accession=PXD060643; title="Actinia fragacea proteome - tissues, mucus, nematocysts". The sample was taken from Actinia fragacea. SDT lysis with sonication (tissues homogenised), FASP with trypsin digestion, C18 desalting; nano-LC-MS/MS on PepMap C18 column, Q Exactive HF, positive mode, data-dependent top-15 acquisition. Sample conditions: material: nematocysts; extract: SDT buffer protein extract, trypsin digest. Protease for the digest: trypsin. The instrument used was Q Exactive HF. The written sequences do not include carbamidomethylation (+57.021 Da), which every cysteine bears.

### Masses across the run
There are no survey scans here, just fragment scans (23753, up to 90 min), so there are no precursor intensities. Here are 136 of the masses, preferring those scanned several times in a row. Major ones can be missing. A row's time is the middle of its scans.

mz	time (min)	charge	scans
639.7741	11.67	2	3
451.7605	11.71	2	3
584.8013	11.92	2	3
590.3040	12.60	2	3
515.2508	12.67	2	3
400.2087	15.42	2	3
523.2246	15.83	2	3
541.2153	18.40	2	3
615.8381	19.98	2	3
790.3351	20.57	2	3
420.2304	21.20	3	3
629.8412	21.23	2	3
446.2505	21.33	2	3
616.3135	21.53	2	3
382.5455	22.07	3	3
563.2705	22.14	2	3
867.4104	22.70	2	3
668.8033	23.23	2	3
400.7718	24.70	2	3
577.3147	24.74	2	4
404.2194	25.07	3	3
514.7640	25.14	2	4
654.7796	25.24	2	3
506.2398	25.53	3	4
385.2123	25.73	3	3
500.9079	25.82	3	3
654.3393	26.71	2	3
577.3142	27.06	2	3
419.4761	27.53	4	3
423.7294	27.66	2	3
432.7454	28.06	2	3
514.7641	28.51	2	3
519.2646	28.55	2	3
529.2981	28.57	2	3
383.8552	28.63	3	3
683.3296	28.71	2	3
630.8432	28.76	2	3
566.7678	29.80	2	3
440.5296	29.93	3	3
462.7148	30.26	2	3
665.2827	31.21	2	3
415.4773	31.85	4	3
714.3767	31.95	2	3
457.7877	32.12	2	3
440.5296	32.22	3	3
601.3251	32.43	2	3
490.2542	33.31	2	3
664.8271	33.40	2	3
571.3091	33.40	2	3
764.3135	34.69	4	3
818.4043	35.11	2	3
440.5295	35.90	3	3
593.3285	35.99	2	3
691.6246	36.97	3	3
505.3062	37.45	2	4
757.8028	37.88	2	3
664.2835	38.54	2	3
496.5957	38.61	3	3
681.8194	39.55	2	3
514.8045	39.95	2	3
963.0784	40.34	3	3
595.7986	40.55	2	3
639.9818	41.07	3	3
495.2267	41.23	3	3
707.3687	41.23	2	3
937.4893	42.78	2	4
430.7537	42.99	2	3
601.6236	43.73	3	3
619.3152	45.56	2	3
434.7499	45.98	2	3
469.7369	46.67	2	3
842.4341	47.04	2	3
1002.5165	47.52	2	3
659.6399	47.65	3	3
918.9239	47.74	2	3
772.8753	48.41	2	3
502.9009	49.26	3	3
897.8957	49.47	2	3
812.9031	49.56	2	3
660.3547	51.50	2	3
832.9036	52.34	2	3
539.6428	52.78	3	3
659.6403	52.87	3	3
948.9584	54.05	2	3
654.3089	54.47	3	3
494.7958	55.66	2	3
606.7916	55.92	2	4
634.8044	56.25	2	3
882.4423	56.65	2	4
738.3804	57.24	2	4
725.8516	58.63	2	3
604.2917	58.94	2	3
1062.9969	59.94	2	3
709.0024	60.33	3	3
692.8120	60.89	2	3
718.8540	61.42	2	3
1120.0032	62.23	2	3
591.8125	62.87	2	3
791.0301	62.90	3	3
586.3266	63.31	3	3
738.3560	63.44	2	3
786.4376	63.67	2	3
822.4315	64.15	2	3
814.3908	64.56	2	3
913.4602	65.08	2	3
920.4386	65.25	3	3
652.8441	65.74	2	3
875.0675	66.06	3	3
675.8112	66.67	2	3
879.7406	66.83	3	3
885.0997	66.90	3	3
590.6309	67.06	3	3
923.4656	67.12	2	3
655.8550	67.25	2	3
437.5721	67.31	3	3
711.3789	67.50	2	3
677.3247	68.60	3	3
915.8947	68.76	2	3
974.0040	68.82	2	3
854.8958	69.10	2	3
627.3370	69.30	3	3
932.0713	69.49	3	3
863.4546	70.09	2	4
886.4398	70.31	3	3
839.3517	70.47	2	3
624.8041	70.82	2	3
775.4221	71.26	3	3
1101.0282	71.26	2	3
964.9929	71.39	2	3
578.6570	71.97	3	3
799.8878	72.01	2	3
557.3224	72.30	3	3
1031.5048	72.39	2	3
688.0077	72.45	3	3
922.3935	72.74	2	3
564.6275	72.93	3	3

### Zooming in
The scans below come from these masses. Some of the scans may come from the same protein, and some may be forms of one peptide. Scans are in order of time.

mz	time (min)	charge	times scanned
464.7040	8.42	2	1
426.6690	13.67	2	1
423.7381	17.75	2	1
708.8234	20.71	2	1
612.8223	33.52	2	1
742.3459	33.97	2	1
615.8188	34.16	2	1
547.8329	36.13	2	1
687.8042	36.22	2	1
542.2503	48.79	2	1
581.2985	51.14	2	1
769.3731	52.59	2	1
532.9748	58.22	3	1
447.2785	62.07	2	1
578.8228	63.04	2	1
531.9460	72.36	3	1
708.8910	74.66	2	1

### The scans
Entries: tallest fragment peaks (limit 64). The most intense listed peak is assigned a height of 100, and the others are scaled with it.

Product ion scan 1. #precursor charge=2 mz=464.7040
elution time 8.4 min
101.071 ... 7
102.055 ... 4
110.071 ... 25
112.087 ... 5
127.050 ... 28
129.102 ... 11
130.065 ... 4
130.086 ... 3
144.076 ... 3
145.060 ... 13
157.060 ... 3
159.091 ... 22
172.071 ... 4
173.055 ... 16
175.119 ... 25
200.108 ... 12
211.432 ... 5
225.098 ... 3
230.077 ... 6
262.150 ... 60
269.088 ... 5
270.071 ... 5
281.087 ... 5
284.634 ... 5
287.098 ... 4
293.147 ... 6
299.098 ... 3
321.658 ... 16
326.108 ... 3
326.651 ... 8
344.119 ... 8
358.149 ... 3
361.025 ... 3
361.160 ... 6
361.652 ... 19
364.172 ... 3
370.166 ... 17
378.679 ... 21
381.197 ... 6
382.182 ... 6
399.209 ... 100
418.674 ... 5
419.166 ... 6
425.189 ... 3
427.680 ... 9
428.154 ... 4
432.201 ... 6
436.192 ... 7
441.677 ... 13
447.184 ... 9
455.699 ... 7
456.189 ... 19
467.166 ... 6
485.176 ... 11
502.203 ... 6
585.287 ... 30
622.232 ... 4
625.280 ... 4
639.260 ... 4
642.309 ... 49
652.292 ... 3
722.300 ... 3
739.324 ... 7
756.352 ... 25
Ion assignments:
110.071 H immonium
112.087 R-NH3 immonium
144.076 internal-NG-CO
145.060 a(2)
159.091 W immonium
172.071 internal-NG
173.055 b(2)
175.119 y(1)
225.098 internal-HS
230.077 internal-DN
262.150 y(2)
269.088 b(3)-H2O
270.071 b(3)-NH3
284.634 y(4)-NH3^2
287.098 b(3)
293.147 y(4)^2
321.658 y(5)^2
326.108 b(4)-H2O
344.119 b(4)
358.149 internal-NGW
370.166 y(6)-NH3^2
378.679 y(6)^2
381.197 y(3)-H2O
382.182 y(3)-NH3
399.209 y(3)
427.680 y(7)-NH3^2
436.192 y(7)^2
455.699 p-H2O^2
456.189 p-NH3^2
585.287 y(4)
625.280 y(5)-NH3
642.309 y(5)
739.324 y(6)-NH3
756.352 y(6)
Call: GDNGWHSR
Est. probability: 99%
Protein: DELTA-actitoxin-Afr1a (B9W5G6, Actinia fragacea)

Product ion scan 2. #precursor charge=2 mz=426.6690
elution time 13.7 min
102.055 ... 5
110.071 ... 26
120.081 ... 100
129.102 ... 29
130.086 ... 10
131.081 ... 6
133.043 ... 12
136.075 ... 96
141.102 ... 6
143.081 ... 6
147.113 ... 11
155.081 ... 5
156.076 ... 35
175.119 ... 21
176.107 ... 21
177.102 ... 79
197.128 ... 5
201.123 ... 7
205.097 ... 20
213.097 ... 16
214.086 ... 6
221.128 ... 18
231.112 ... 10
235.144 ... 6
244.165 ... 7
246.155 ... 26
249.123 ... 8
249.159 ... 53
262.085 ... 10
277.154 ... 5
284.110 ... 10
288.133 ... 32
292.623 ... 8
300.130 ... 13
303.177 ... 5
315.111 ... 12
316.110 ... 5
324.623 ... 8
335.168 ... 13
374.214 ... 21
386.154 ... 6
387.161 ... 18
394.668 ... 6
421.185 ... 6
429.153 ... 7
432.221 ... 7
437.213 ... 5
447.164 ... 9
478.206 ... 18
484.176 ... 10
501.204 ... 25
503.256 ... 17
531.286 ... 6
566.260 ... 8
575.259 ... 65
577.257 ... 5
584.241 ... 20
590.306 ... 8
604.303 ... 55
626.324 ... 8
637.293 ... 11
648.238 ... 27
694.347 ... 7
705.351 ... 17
Ion assignments:
110.071 H immonium
120.081 F immonium
156.076 y(1)
177.102 a(2)
205.097 b(2)
213.097 y(2)
288.133 b(3)-CH4SO
292.623 y(6)-CH4SO^2
300.130 y(3)
316.110 y(6)-NH3^2
324.623 y(6)^2
387.161 y(4)
394.668 p-CH4SO^2
484.176 y(5)-NH3
501.204 y(5)
584.241 y(6)-CH4SO
648.238 y(6)
Call: GFM(ox)NSSGH
Est. probability: 99%
Protein: DELTA-actitoxin-Afr1a (B9W5G6, Actinia fragacea)

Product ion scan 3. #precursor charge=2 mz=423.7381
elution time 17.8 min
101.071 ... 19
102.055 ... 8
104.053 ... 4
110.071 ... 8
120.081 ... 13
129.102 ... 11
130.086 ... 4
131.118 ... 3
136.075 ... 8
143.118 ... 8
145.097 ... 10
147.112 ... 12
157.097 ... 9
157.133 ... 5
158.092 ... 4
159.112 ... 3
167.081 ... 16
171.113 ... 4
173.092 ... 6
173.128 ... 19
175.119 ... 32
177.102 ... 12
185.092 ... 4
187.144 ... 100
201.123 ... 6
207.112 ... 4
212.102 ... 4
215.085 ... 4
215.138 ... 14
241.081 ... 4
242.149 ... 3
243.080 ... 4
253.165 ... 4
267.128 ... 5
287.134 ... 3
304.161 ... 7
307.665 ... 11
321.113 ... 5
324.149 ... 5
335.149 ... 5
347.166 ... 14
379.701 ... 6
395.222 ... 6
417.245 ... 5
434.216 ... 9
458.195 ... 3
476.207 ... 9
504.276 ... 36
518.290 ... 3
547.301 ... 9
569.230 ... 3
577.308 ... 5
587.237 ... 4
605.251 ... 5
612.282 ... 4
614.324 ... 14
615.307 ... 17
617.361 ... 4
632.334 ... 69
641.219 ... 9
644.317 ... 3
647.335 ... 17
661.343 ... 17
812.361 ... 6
Ion assignments:
101.071 Q immonium
102.055 E immonium
158.092 y(1)-NH3
173.128 internal-SI-CO
175.119 y(1)
187.144 a(2)
201.123 internal-SI
215.138 b(2)
242.149 internal-LQ
287.134 y(2)-NH3
304.161 y(2)
307.665 y(5)-H2O^2
417.245 y(3)
504.276 y(4)
614.324 y(5)-H2O
615.307 y(5)-NH3
632.334 y(5)
Call: TLQSIER
Est. probability: 99%
Protein: 3-hydroxyacyl-CoA dehydrogenase (LOC116286492, A0A6P8H8X9, Actinia tenebrosa)

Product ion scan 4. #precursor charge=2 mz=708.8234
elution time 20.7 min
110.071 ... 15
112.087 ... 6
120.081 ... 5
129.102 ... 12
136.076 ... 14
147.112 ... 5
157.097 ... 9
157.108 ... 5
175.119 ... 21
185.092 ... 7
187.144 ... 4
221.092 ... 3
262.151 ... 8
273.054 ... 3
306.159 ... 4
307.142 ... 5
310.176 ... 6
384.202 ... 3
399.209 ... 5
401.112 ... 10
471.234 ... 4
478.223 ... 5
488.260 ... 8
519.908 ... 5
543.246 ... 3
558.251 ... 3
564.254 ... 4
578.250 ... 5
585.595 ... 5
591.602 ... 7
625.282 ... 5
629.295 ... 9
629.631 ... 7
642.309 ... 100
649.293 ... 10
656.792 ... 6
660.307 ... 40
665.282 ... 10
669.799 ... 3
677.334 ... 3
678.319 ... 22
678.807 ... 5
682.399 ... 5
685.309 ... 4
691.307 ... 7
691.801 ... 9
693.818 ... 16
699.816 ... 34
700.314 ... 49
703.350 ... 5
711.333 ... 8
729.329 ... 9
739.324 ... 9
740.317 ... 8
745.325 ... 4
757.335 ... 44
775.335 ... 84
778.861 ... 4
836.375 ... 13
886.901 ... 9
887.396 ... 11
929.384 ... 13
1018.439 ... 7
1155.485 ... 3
Against scan 1, the neutral mass is about 488.24 Da heavier. Shared peaks include scan 1's y(1), y(2), y(3) and y(5). Moved by the same mass: that scan's b(3) to 775.335 (b(7) here).
Ion assignments:
110.071 H immonium
112.087 R-NH3 immonium
120.081 F immonium
157.097 a(2)
157.108 y(1)-H2O
175.119 y(1)
185.092 b(2)
262.151 y(2)
399.209 y(3)
471.234 b(4)-NH3
488.260 b(4)
543.246 y(9)^2
578.250 b(10)^2
625.282 y(5)-NH3
642.309 y(5)
656.792 y(11)-NH3^2
660.307 b(6)
699.816 p-H2O^2
700.314 p-NH3^2
739.324 y(6)-H2O
757.335 y(6)
775.335 b(7)
929.384 y(8)
1018.439 b(9)
1155.485 b(10)
Call: SPFRGDN(deam)GWHSR
Est. probability: 99%
Protein: DELTA-actitoxin-Afr1a (B9W5G6, Actinia fragacea)

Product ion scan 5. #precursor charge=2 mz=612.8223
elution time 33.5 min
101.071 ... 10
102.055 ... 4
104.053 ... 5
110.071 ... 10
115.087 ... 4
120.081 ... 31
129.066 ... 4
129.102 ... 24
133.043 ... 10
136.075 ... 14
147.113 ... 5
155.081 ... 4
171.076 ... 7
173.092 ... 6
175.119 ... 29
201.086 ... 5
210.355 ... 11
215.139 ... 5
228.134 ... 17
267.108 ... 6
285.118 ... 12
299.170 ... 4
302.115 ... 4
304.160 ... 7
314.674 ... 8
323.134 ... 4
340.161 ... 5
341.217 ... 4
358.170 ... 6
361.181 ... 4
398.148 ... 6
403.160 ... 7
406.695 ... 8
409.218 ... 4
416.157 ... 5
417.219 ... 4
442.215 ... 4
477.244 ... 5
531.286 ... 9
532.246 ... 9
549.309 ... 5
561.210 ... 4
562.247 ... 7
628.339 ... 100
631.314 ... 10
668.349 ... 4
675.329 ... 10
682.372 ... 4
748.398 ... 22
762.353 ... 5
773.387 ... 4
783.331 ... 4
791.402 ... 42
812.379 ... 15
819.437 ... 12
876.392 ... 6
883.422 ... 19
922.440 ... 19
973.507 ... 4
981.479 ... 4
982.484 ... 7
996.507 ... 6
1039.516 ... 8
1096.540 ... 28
Ion assignments:
120.081 F immonium
136.075 Y immonium
175.119 y(1)
409.218 y(3)
477.244 b(5)
748.398 y(6)
819.437 y(7)
1039.516 y(9)
1096.540 y(10)
Call: KGGYAPVE(me)FSR
Est. probability: 85%
Other candidates: none of these (15%)
Protein: NADH dehydrogenase [ubiquinone] 1 alpha subcomplex subunit 13 (LOC116300563, A0A6P8IF53, Actinia tenebrosa)
Probable second peptide in the scan: AGVLAHLEEER [z=2] - b(2) 129.066, b(3) 228.134, y(2) 304.160, b(4) 341.217, b(6) 549.309, y(4) 562.247, y(5) 675.329, y(7) 883.422, y(8) 996.507

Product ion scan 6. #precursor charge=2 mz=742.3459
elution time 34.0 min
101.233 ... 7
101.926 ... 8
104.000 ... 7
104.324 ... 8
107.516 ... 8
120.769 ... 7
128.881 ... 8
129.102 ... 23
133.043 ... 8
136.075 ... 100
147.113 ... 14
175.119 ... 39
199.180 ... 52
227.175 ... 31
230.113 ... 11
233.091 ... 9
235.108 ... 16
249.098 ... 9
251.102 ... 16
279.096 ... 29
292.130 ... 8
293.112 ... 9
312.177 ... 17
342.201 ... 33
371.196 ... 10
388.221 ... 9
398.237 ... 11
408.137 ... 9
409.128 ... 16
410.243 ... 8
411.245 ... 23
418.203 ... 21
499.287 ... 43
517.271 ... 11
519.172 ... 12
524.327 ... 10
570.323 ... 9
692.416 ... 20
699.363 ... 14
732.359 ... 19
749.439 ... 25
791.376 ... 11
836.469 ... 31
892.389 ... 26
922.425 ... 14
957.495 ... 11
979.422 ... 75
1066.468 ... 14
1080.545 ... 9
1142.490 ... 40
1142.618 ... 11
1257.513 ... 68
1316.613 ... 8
Ion assignments:
133.043 C(cam) immonium
136.075 Y immonium
175.119 y(1)
199.180 a(2)
227.175 b(2)
233.091 internal-YS-H2O
251.102 internal-YS
279.096 internal-DY
342.201 b(3)
418.203 y(3)
517.271 y(4)
732.359 y(6)
892.389 y(7)
979.422 y(8)
1142.490 y(9)
1257.513 y(10)
Call: ILDYSCSQVQDR
Est. probability: 99%
Protein: ubiquitinyl hydrolase 1 (LOC116286800, A0A6P8H1G3, Actinia tenebrosa)

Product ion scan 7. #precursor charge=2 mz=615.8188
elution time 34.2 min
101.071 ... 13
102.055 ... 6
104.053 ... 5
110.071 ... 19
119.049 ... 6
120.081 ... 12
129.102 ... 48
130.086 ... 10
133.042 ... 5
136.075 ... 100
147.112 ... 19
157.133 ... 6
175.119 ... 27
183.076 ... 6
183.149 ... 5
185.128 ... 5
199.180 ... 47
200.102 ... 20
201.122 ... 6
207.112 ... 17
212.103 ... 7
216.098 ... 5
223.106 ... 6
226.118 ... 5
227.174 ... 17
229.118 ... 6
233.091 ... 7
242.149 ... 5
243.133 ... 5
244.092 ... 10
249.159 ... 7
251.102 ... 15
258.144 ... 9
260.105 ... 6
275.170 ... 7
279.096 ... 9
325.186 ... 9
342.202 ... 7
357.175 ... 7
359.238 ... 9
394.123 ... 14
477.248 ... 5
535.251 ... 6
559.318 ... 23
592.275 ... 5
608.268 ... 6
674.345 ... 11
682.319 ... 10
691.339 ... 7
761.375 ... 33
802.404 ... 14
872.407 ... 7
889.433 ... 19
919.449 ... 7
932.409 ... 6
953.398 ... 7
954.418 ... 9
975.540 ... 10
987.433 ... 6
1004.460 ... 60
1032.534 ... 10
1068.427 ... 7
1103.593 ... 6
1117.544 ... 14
Ion assignments:
101.071 Q immonium
102.055 E immonium
175.119 y(1)
199.180 a(2)
227.174 b(2)
342.202 b(3)
357.175 internal-LDQ
359.238 y(3)
559.318 y(5)
674.345 y(6)
761.375 y(7)
889.433 y(8)
987.433 y(9)-NH3
1004.460 y(9)
1117.544 y(10)
Call: ILDQSDAELAR
Est. probability: 99%
Protein: ubiquitinyl hydrolase 1 (LOC116286800, A0A6P8H1G3, Actinia tenebrosa)
Probable second peptide in the scan: YDDM(ox)VDAMQK [z=2] - y(1) 147.112, y(2) 275.170, b(2) 279.096, b(3) 394.123, y(4) 477.248, y(5) 592.275, y(6) 691.339, y(8) 953.398, y(9) 1068.427

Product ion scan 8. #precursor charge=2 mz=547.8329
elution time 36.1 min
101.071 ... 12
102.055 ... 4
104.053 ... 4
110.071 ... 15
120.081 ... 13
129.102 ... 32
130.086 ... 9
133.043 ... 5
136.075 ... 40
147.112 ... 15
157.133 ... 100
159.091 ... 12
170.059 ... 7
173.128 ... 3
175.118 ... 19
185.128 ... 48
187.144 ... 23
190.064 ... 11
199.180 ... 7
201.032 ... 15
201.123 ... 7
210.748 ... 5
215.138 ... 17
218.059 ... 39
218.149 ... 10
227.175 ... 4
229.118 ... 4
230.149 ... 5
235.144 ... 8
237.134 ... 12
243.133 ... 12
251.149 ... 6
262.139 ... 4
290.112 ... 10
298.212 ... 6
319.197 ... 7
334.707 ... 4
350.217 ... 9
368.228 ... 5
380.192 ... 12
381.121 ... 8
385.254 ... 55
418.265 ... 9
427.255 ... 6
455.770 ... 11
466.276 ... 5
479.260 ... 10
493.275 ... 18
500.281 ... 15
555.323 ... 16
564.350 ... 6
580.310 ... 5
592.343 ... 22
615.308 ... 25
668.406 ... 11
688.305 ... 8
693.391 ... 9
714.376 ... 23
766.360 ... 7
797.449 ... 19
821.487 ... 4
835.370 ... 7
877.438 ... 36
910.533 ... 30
Ion assignments:
102.055 E immonium
110.071 H immonium
157.133 a(2)
185.128 b(2)
201.123 y(2)-NH3
218.149 y(2)
298.212 b(3)
319.197 y(3)
334.707 y(6)^2
350.217 internal-IHV
380.192 internal-EIH
418.265 y(4)
427.255 b(4)
455.770 y(8)^2
466.276 internal-HVTK
479.260 internal-EIHV
493.275 internal-LEIH
555.323 y(5)
668.406 y(6)
797.449 y(7)
910.533 y(8)
Call: AILEIHVTKA
Est. probability: 99%
Protein: DELTA-actitoxin-Afr1a (B9W5G6, Actinia fragacea)

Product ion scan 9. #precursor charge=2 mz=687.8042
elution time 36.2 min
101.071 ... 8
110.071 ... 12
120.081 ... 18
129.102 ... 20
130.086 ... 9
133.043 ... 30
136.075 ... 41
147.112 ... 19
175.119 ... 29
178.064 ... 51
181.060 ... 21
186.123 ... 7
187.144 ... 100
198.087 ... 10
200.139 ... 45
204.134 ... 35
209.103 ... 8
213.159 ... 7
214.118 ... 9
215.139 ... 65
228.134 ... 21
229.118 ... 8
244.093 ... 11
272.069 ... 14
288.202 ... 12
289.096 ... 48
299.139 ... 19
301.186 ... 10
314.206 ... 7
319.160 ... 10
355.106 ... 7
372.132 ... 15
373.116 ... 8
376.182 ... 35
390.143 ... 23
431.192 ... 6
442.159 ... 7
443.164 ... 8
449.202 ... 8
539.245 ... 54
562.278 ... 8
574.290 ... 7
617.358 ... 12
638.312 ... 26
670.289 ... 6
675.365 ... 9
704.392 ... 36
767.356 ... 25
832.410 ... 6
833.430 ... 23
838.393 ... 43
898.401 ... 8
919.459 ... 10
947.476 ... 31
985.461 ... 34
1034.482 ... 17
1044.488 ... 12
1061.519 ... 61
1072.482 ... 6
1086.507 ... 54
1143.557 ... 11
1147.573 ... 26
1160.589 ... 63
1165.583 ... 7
Ion assignments:
101.071 Q immonium
120.081 F immonium
129.102 y(1)-H2O
130.086 y(1)-NH3
133.043 a(1)
136.075 Y immonium
147.112 y(1)
186.123 y(2)-H2O
204.134 y(2)
272.069 b(2)-NH3
289.096 b(2)
319.160 y(3)
372.132 b(3)-H2O
373.116 b(3)-NH3
376.182 y(4)
390.143 b(3)
449.202 internal-TFAE
539.245 y(5)
638.312 y(6)
767.356 y(7)
838.393 y(8)
985.461 y(9)
1086.507 y(10)
Call: CQTFAEVYGDGK
Est. probability: 99%
Protein: Folate receptor gamma-like (LOC116300011, A0A6P8IER8, Actinia tenebrosa)

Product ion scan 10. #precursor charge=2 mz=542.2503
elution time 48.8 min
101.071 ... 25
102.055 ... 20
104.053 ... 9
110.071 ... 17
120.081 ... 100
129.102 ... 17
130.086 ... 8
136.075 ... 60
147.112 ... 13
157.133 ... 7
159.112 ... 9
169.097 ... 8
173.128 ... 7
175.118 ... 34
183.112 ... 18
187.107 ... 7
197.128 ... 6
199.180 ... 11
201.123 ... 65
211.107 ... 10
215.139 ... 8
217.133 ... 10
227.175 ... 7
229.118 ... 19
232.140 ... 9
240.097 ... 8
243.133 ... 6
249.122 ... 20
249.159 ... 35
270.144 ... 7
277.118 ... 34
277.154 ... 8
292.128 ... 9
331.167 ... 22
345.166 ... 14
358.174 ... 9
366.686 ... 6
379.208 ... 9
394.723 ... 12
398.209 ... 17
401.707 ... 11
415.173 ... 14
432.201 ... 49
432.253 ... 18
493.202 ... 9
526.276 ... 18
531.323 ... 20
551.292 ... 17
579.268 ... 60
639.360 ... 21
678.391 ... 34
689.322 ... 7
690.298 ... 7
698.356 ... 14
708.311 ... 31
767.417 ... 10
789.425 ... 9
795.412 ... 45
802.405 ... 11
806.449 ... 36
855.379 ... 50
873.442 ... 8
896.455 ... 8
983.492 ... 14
Ion assignments:
102.055 a(1)
120.081 F immonium
175.118 y(1)
201.123 a(2)
211.107 b(2)-H2O
229.118 b(2)
358.174 b(3)-H2O
415.173 y(3)-NH3
432.201 y(3)
579.268 y(4)
690.298 y(5)-H2O
708.311 y(5)
855.379 y(6)
Call: EVFEFPCR
Est. probability: 99%
Protein: Lipoxygenase homology domain-containing protein 1-like (LOC116296752, A0A6P8HWB2, Actinia tenebrosa)

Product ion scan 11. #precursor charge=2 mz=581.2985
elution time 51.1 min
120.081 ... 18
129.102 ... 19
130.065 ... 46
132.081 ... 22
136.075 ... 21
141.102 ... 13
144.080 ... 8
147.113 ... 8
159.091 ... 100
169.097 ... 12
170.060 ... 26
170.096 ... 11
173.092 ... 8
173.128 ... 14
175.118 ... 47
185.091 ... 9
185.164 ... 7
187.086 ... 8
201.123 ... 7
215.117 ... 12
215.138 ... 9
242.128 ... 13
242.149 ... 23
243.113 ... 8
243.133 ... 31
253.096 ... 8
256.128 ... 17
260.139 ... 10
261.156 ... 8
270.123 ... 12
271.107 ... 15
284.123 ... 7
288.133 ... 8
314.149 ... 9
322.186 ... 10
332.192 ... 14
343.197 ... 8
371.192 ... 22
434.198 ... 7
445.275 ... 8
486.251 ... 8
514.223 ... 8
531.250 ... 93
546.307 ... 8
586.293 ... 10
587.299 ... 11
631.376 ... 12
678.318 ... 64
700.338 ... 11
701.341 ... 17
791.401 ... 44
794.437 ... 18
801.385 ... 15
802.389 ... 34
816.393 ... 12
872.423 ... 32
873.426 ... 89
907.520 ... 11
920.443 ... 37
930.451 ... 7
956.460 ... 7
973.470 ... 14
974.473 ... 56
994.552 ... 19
Ion assignments:
120.081 F immonium
175.118 y(1)
242.149 b(3)
343.197 a(4)
371.192 b(4)
434.198 y(4)
514.223 y(5)-NH3
531.250 y(5)
678.318 y(6)
791.401 y(7)
920.443 y(8)
Call: GAIELFPGSDR
Est. probability: 99%
Protein: Uncharacterized protein LOC116296184 (LOC116296184, A0A6P8HXF8, Actinia tenebrosa)

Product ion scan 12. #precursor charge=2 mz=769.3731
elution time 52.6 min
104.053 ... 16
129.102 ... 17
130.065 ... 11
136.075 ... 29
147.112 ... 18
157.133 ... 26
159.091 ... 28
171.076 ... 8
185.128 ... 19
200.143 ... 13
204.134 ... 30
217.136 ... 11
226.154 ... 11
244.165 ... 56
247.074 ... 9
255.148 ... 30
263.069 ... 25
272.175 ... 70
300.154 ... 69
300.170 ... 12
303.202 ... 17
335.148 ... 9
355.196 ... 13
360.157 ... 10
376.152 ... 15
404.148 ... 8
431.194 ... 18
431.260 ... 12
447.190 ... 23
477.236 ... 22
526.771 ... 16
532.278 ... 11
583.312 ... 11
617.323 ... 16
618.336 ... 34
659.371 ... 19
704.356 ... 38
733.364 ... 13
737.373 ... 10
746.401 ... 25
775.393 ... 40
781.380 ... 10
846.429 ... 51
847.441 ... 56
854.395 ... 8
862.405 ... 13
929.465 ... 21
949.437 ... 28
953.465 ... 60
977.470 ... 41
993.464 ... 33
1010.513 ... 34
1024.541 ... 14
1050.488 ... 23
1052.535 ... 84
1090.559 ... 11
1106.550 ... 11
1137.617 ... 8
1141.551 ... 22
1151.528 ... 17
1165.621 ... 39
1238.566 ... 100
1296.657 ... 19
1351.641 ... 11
Ion assignments:
159.091 W immonium
272.175 a(2)
300.170 b(2)
335.148 y(2)
618.336 y(5)
733.364 y(6)
862.405 y(7)
949.437 y(8)
1050.488 y(9)
1151.528 y(10)
1238.566 y(11)
1351.641 y(12)
Call: WLSTTSEDGLICR
Est. probability: 99%
Protein: Lipoxygenase homology domain-containing protein 1-like (LOC116296752, A0A6P8HWB2, Actinia tenebrosa)
Probable second peptide in the scan: ALDM(ox)IMAASGEQVGK [z=2] - y(1) 147.112, b(2) 185.128, y(2) 204.134, b(3) 300.154, y(3) 303.202, y(4) 431.260, b(4) 447.190, y(6) 617.323, y(7) 704.356, y(8) 775.393, y(9) 846.429, y(10) 977.470, y(11) 1090.559

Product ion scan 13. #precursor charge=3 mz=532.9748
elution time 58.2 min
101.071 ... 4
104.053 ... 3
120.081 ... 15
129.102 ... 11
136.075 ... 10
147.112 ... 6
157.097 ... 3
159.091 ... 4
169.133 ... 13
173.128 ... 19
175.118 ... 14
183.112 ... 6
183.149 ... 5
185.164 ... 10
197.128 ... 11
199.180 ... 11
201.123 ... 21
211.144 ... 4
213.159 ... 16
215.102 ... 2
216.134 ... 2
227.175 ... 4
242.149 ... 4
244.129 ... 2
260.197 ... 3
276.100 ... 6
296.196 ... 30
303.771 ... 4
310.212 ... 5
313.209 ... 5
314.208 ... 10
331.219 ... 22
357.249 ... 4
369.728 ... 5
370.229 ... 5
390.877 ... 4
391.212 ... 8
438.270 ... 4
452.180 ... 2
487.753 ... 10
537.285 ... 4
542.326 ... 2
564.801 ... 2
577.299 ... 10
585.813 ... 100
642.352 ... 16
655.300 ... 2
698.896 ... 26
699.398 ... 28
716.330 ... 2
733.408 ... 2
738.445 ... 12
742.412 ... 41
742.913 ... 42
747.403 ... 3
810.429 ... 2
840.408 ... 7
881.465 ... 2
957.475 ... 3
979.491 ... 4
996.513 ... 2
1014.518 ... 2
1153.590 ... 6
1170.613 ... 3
Ion assignments:
101.071 Q immonium
169.133 internal-PV-CO
173.128 a(2)
175.118 y(1)
183.112 b(2)-H2O
183.149 internal-LP-CO
185.164 internal-VL-CO
197.128 internal-PV
199.180 internal-LL-CO
201.123 b(2)
211.144 internal-LP
213.159 internal-VL
227.175 internal-LL
242.149 internal-LQ
296.196 b(3)-H2O
310.212 internal-LPV
313.209 y(2)-H2O
314.208 b(3)
331.219 y(2)
438.270 internal-PVLQ
487.753 y(8)^2
537.285 y(9)^2
577.299 y(10)-NH3^2
585.813 y(10)^2
642.352 y(11)^2
698.896 y(12)^2
699.398 y(12)^2+i
716.330 y(6)-NH3
733.408 y(13)-H2O^2
742.412 y(13)^2
742.913 y(13)^2+i
957.475 y(8)-NH3
1153.590 y(10)-NH3
1170.613 y(10)
Call: ISLLPVLQAESDRR
Est. probability: 99%
Protein: NADH dehydrogenase [ubiquinone] 1 alpha subcomplex subunit 13 (LOC116300563, A0A6P8IF53, Actinia tenebrosa)

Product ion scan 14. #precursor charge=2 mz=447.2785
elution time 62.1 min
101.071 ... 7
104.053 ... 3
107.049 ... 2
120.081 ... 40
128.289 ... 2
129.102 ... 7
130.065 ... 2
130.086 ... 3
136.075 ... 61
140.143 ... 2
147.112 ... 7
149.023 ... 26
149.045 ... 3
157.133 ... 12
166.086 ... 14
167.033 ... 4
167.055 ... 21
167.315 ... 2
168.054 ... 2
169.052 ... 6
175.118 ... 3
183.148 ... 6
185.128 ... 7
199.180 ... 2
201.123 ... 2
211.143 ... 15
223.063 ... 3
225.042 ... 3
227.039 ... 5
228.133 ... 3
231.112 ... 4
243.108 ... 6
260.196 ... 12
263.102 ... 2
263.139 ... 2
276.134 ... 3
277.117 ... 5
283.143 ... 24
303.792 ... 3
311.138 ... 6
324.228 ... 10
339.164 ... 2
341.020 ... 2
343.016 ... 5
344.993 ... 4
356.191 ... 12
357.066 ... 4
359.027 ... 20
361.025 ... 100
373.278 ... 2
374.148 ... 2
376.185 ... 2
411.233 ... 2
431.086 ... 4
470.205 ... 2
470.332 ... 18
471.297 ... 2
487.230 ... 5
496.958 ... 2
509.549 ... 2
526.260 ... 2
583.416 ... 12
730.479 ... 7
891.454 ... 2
Ion assignments:
120.081 F immonium
129.102 y(1)-H2O
130.086 y(1)-NH3
136.075 Y immonium
147.112 y(1)
260.196 y(2)
283.143 a(2)
311.138 b(2)
324.228 internal-LPI
373.278 y(3)
470.332 y(4)
471.297 internal-FLPI
583.416 y(5)
730.479 y(6)
Call: YFLPIIK
Est. probability: 99%
Protein: ubiquitinyl hydrolase 1 (LOC116286800, A0A6P8H1G3, Actinia tenebrosa)

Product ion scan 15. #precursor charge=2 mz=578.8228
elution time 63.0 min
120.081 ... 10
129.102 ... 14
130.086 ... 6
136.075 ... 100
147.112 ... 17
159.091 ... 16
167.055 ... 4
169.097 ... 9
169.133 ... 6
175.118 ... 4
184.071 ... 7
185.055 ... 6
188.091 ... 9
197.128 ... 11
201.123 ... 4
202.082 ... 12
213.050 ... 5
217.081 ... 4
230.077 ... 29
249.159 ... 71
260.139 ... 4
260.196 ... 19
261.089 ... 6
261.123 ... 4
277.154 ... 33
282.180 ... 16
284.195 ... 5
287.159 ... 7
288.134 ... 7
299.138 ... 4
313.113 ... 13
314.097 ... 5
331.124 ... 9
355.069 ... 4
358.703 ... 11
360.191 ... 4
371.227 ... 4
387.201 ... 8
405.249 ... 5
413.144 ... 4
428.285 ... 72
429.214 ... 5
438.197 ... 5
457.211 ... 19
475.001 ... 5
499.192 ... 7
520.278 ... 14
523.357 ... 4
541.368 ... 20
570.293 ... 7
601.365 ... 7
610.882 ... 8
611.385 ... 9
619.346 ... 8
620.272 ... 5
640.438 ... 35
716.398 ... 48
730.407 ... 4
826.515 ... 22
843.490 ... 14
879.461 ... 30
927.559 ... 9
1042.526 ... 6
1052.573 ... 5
Ion assignments:
129.102 y(1)-H2O
130.086 y(1)-NH3
147.112 y(1)
159.091 W immonium
202.082 a(2)
213.050 b(2)-NH3
230.077 b(2)
260.196 y(2)
282.180 internal-LPA
313.113 b(3)-H2O
314.097 b(3)-NH3
331.124 b(3)
387.201 internal-TWV
405.249 y(7)-NH3^2
428.285 y(4)
499.192 b(4)-H2O
541.368 y(5)
640.438 y(6)
826.515 y(7)
927.559 y(8)
Call: NDTWVLPALK
Est. probability: 99%
Protein: ubiquitinyl hydrolase 1 (LOC116286800, A0A6P8H1G3, Actinia tenebrosa)

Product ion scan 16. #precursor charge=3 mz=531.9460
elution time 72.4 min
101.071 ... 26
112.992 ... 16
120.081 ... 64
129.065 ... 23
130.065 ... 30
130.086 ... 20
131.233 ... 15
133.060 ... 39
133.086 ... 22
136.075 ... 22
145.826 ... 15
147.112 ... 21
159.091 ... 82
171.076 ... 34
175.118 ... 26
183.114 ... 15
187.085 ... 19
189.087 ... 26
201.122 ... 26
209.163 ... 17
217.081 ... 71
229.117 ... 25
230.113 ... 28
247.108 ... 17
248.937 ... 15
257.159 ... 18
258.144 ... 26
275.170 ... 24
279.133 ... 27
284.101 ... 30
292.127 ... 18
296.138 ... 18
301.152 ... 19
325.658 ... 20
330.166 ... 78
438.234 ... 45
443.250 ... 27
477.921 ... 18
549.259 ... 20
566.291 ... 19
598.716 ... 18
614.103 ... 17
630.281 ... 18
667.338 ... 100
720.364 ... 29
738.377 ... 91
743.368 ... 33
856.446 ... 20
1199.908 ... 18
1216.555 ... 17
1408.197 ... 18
Ion assignments:
101.071 Q immonium
130.086 y(1)-NH3
136.075 Y immonium
147.112 y(1)
159.091 W immonium
201.122 internal-EV-CO
229.117 internal-EV
230.113 internal-TQ
257.159 y(2)-H2O
258.144 y(2)-NH3
275.170 y(2)
292.127 internal-QY
301.152 internal-ATQ
325.658 y(5)-NH3^2
330.166 b(3)
438.234 y(3)
443.250 b(4)
549.259 y(4)-NH3
566.291 y(4)
667.338 y(5)
720.364 y(6)-H2O
738.377 y(6)
743.368 b(6)
856.446 b(7)
Call: TEVLWNLATQYQK
Est. probability: 95%
Protein: Uncharacterized protein LOC116288498 isoform X1 (LOC116288498, A0A6P8HF14, Actinia tenebrosa)

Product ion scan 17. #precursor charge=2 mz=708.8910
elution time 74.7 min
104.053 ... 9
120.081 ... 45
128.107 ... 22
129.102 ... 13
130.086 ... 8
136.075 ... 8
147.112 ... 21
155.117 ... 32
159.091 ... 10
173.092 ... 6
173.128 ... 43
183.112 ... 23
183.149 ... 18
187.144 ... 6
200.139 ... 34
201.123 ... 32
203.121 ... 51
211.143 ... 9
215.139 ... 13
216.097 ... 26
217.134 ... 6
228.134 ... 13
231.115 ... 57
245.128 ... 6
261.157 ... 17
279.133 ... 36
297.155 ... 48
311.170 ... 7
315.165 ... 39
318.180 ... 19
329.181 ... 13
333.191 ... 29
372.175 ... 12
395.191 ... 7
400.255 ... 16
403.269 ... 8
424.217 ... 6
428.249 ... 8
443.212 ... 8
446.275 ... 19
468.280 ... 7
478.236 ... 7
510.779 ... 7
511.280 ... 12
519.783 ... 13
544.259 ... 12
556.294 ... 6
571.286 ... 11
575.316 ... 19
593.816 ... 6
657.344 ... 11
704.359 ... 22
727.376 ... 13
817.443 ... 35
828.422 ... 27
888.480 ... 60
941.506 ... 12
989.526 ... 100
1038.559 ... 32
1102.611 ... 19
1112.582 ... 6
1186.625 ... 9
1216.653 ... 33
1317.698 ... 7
Ion assignments: -
Call: no peptide assigned

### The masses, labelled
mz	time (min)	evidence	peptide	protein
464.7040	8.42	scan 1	GDNGWHSR	DELTA-actitoxin-Afr1a (B9W5G6)
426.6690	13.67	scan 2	GFM(ox)NSSGH	DELTA-actitoxin-Afr1a (B9W5G6)
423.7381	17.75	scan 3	TLQSIER	3-hydroxyacyl-CoA dehydrogenase (A0A6P8H8X9)
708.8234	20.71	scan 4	SPFRGDN(deam)GWHSR	DELTA-actitoxin-Afr1a (B9W5G6)
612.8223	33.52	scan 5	KGGYAPVE(me)FSR	NADH dehydrogenase [ubiquinone] 1 alpha subcomplex subunit 13 (A0A6P8IF53)
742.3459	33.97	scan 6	ILDYSCSQVQDR	ubiquitinyl hydrolase 1 (A0A6P8H1G3)
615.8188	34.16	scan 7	ILDQSDAELAR	ubiquitinyl hydrolase 1 (A0A6P8H1G3)
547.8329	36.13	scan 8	AILEIHVTKA	DELTA-actitoxin-Afr1a (B9W5G6)
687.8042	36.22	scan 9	CQTFAEVYGDGK	Folate receptor gamma-like (A0A6P8IER8)
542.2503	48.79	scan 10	EVFEFPCR	Lipoxygenase homology domain-containing protein 1-like (A0A6P8HWB2)
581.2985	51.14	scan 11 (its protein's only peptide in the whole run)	GAIELFPGSDR	Uncharacterized protein LOC116296184 (A0A6P8HXF8) (rests on one peptide)
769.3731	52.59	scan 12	WLSTTSEDGLICR	Lipoxygenase homology domain-containing protein 1-like (A0A6P8HWB2)
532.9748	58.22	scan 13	ISLLPVLQAESDRR	NADH dehydrogenase [ubiquinone] 1 alpha subcomplex subunit 13 (A0A6P8IF53)
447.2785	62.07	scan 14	YFLPIIK	ubiquitinyl hydrolase 1 (A0A6P8H1G3)
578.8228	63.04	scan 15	NDTWVLPALK	ubiquitinyl hydrolase 1 (A0A6P8H1G3)
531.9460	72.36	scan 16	TEVLWNLATQYQK	Uncharacterized protein LOC116288498 isoform X1 (A0A6P8HF14)
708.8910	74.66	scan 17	unknown	-

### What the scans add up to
- Scans 1, 2, 4 and 8: 4 peptides of DELTA-actitoxin-Afr1a (B9W5G6, Actinia fragacea). These scans cover residues 141-152 and 162-179 of its 179 residues.
- Scans 5 and 13: 2 peptides of NADH dehydrogenase [ubiquinone] 1 alpha subcomplex subunit 13 (LOC116300563, A0A6P8IF53, Actinia tenebrosa). These scans cover residues 11-21 and 67-80 of its 125 residues.
- Scans 6, 7, 14 and 15: 4 peptides of ubiquitinyl hydrolase 1 (LOC116286800, A0A6P8H1G3, Actinia tenebrosa). These scans cover residues 281-287, 542-553, 570-579 and 1285-1295 of its 2528 residues.
- Scans 10 and 12: 2 peptides of Lipoxygenase homology domain-containing protein 1-like (LOC116296752, A0A6P8HWB2, Actinia tenebrosa). These scans cover residues 117-124 and 258-270 of its 576 residues.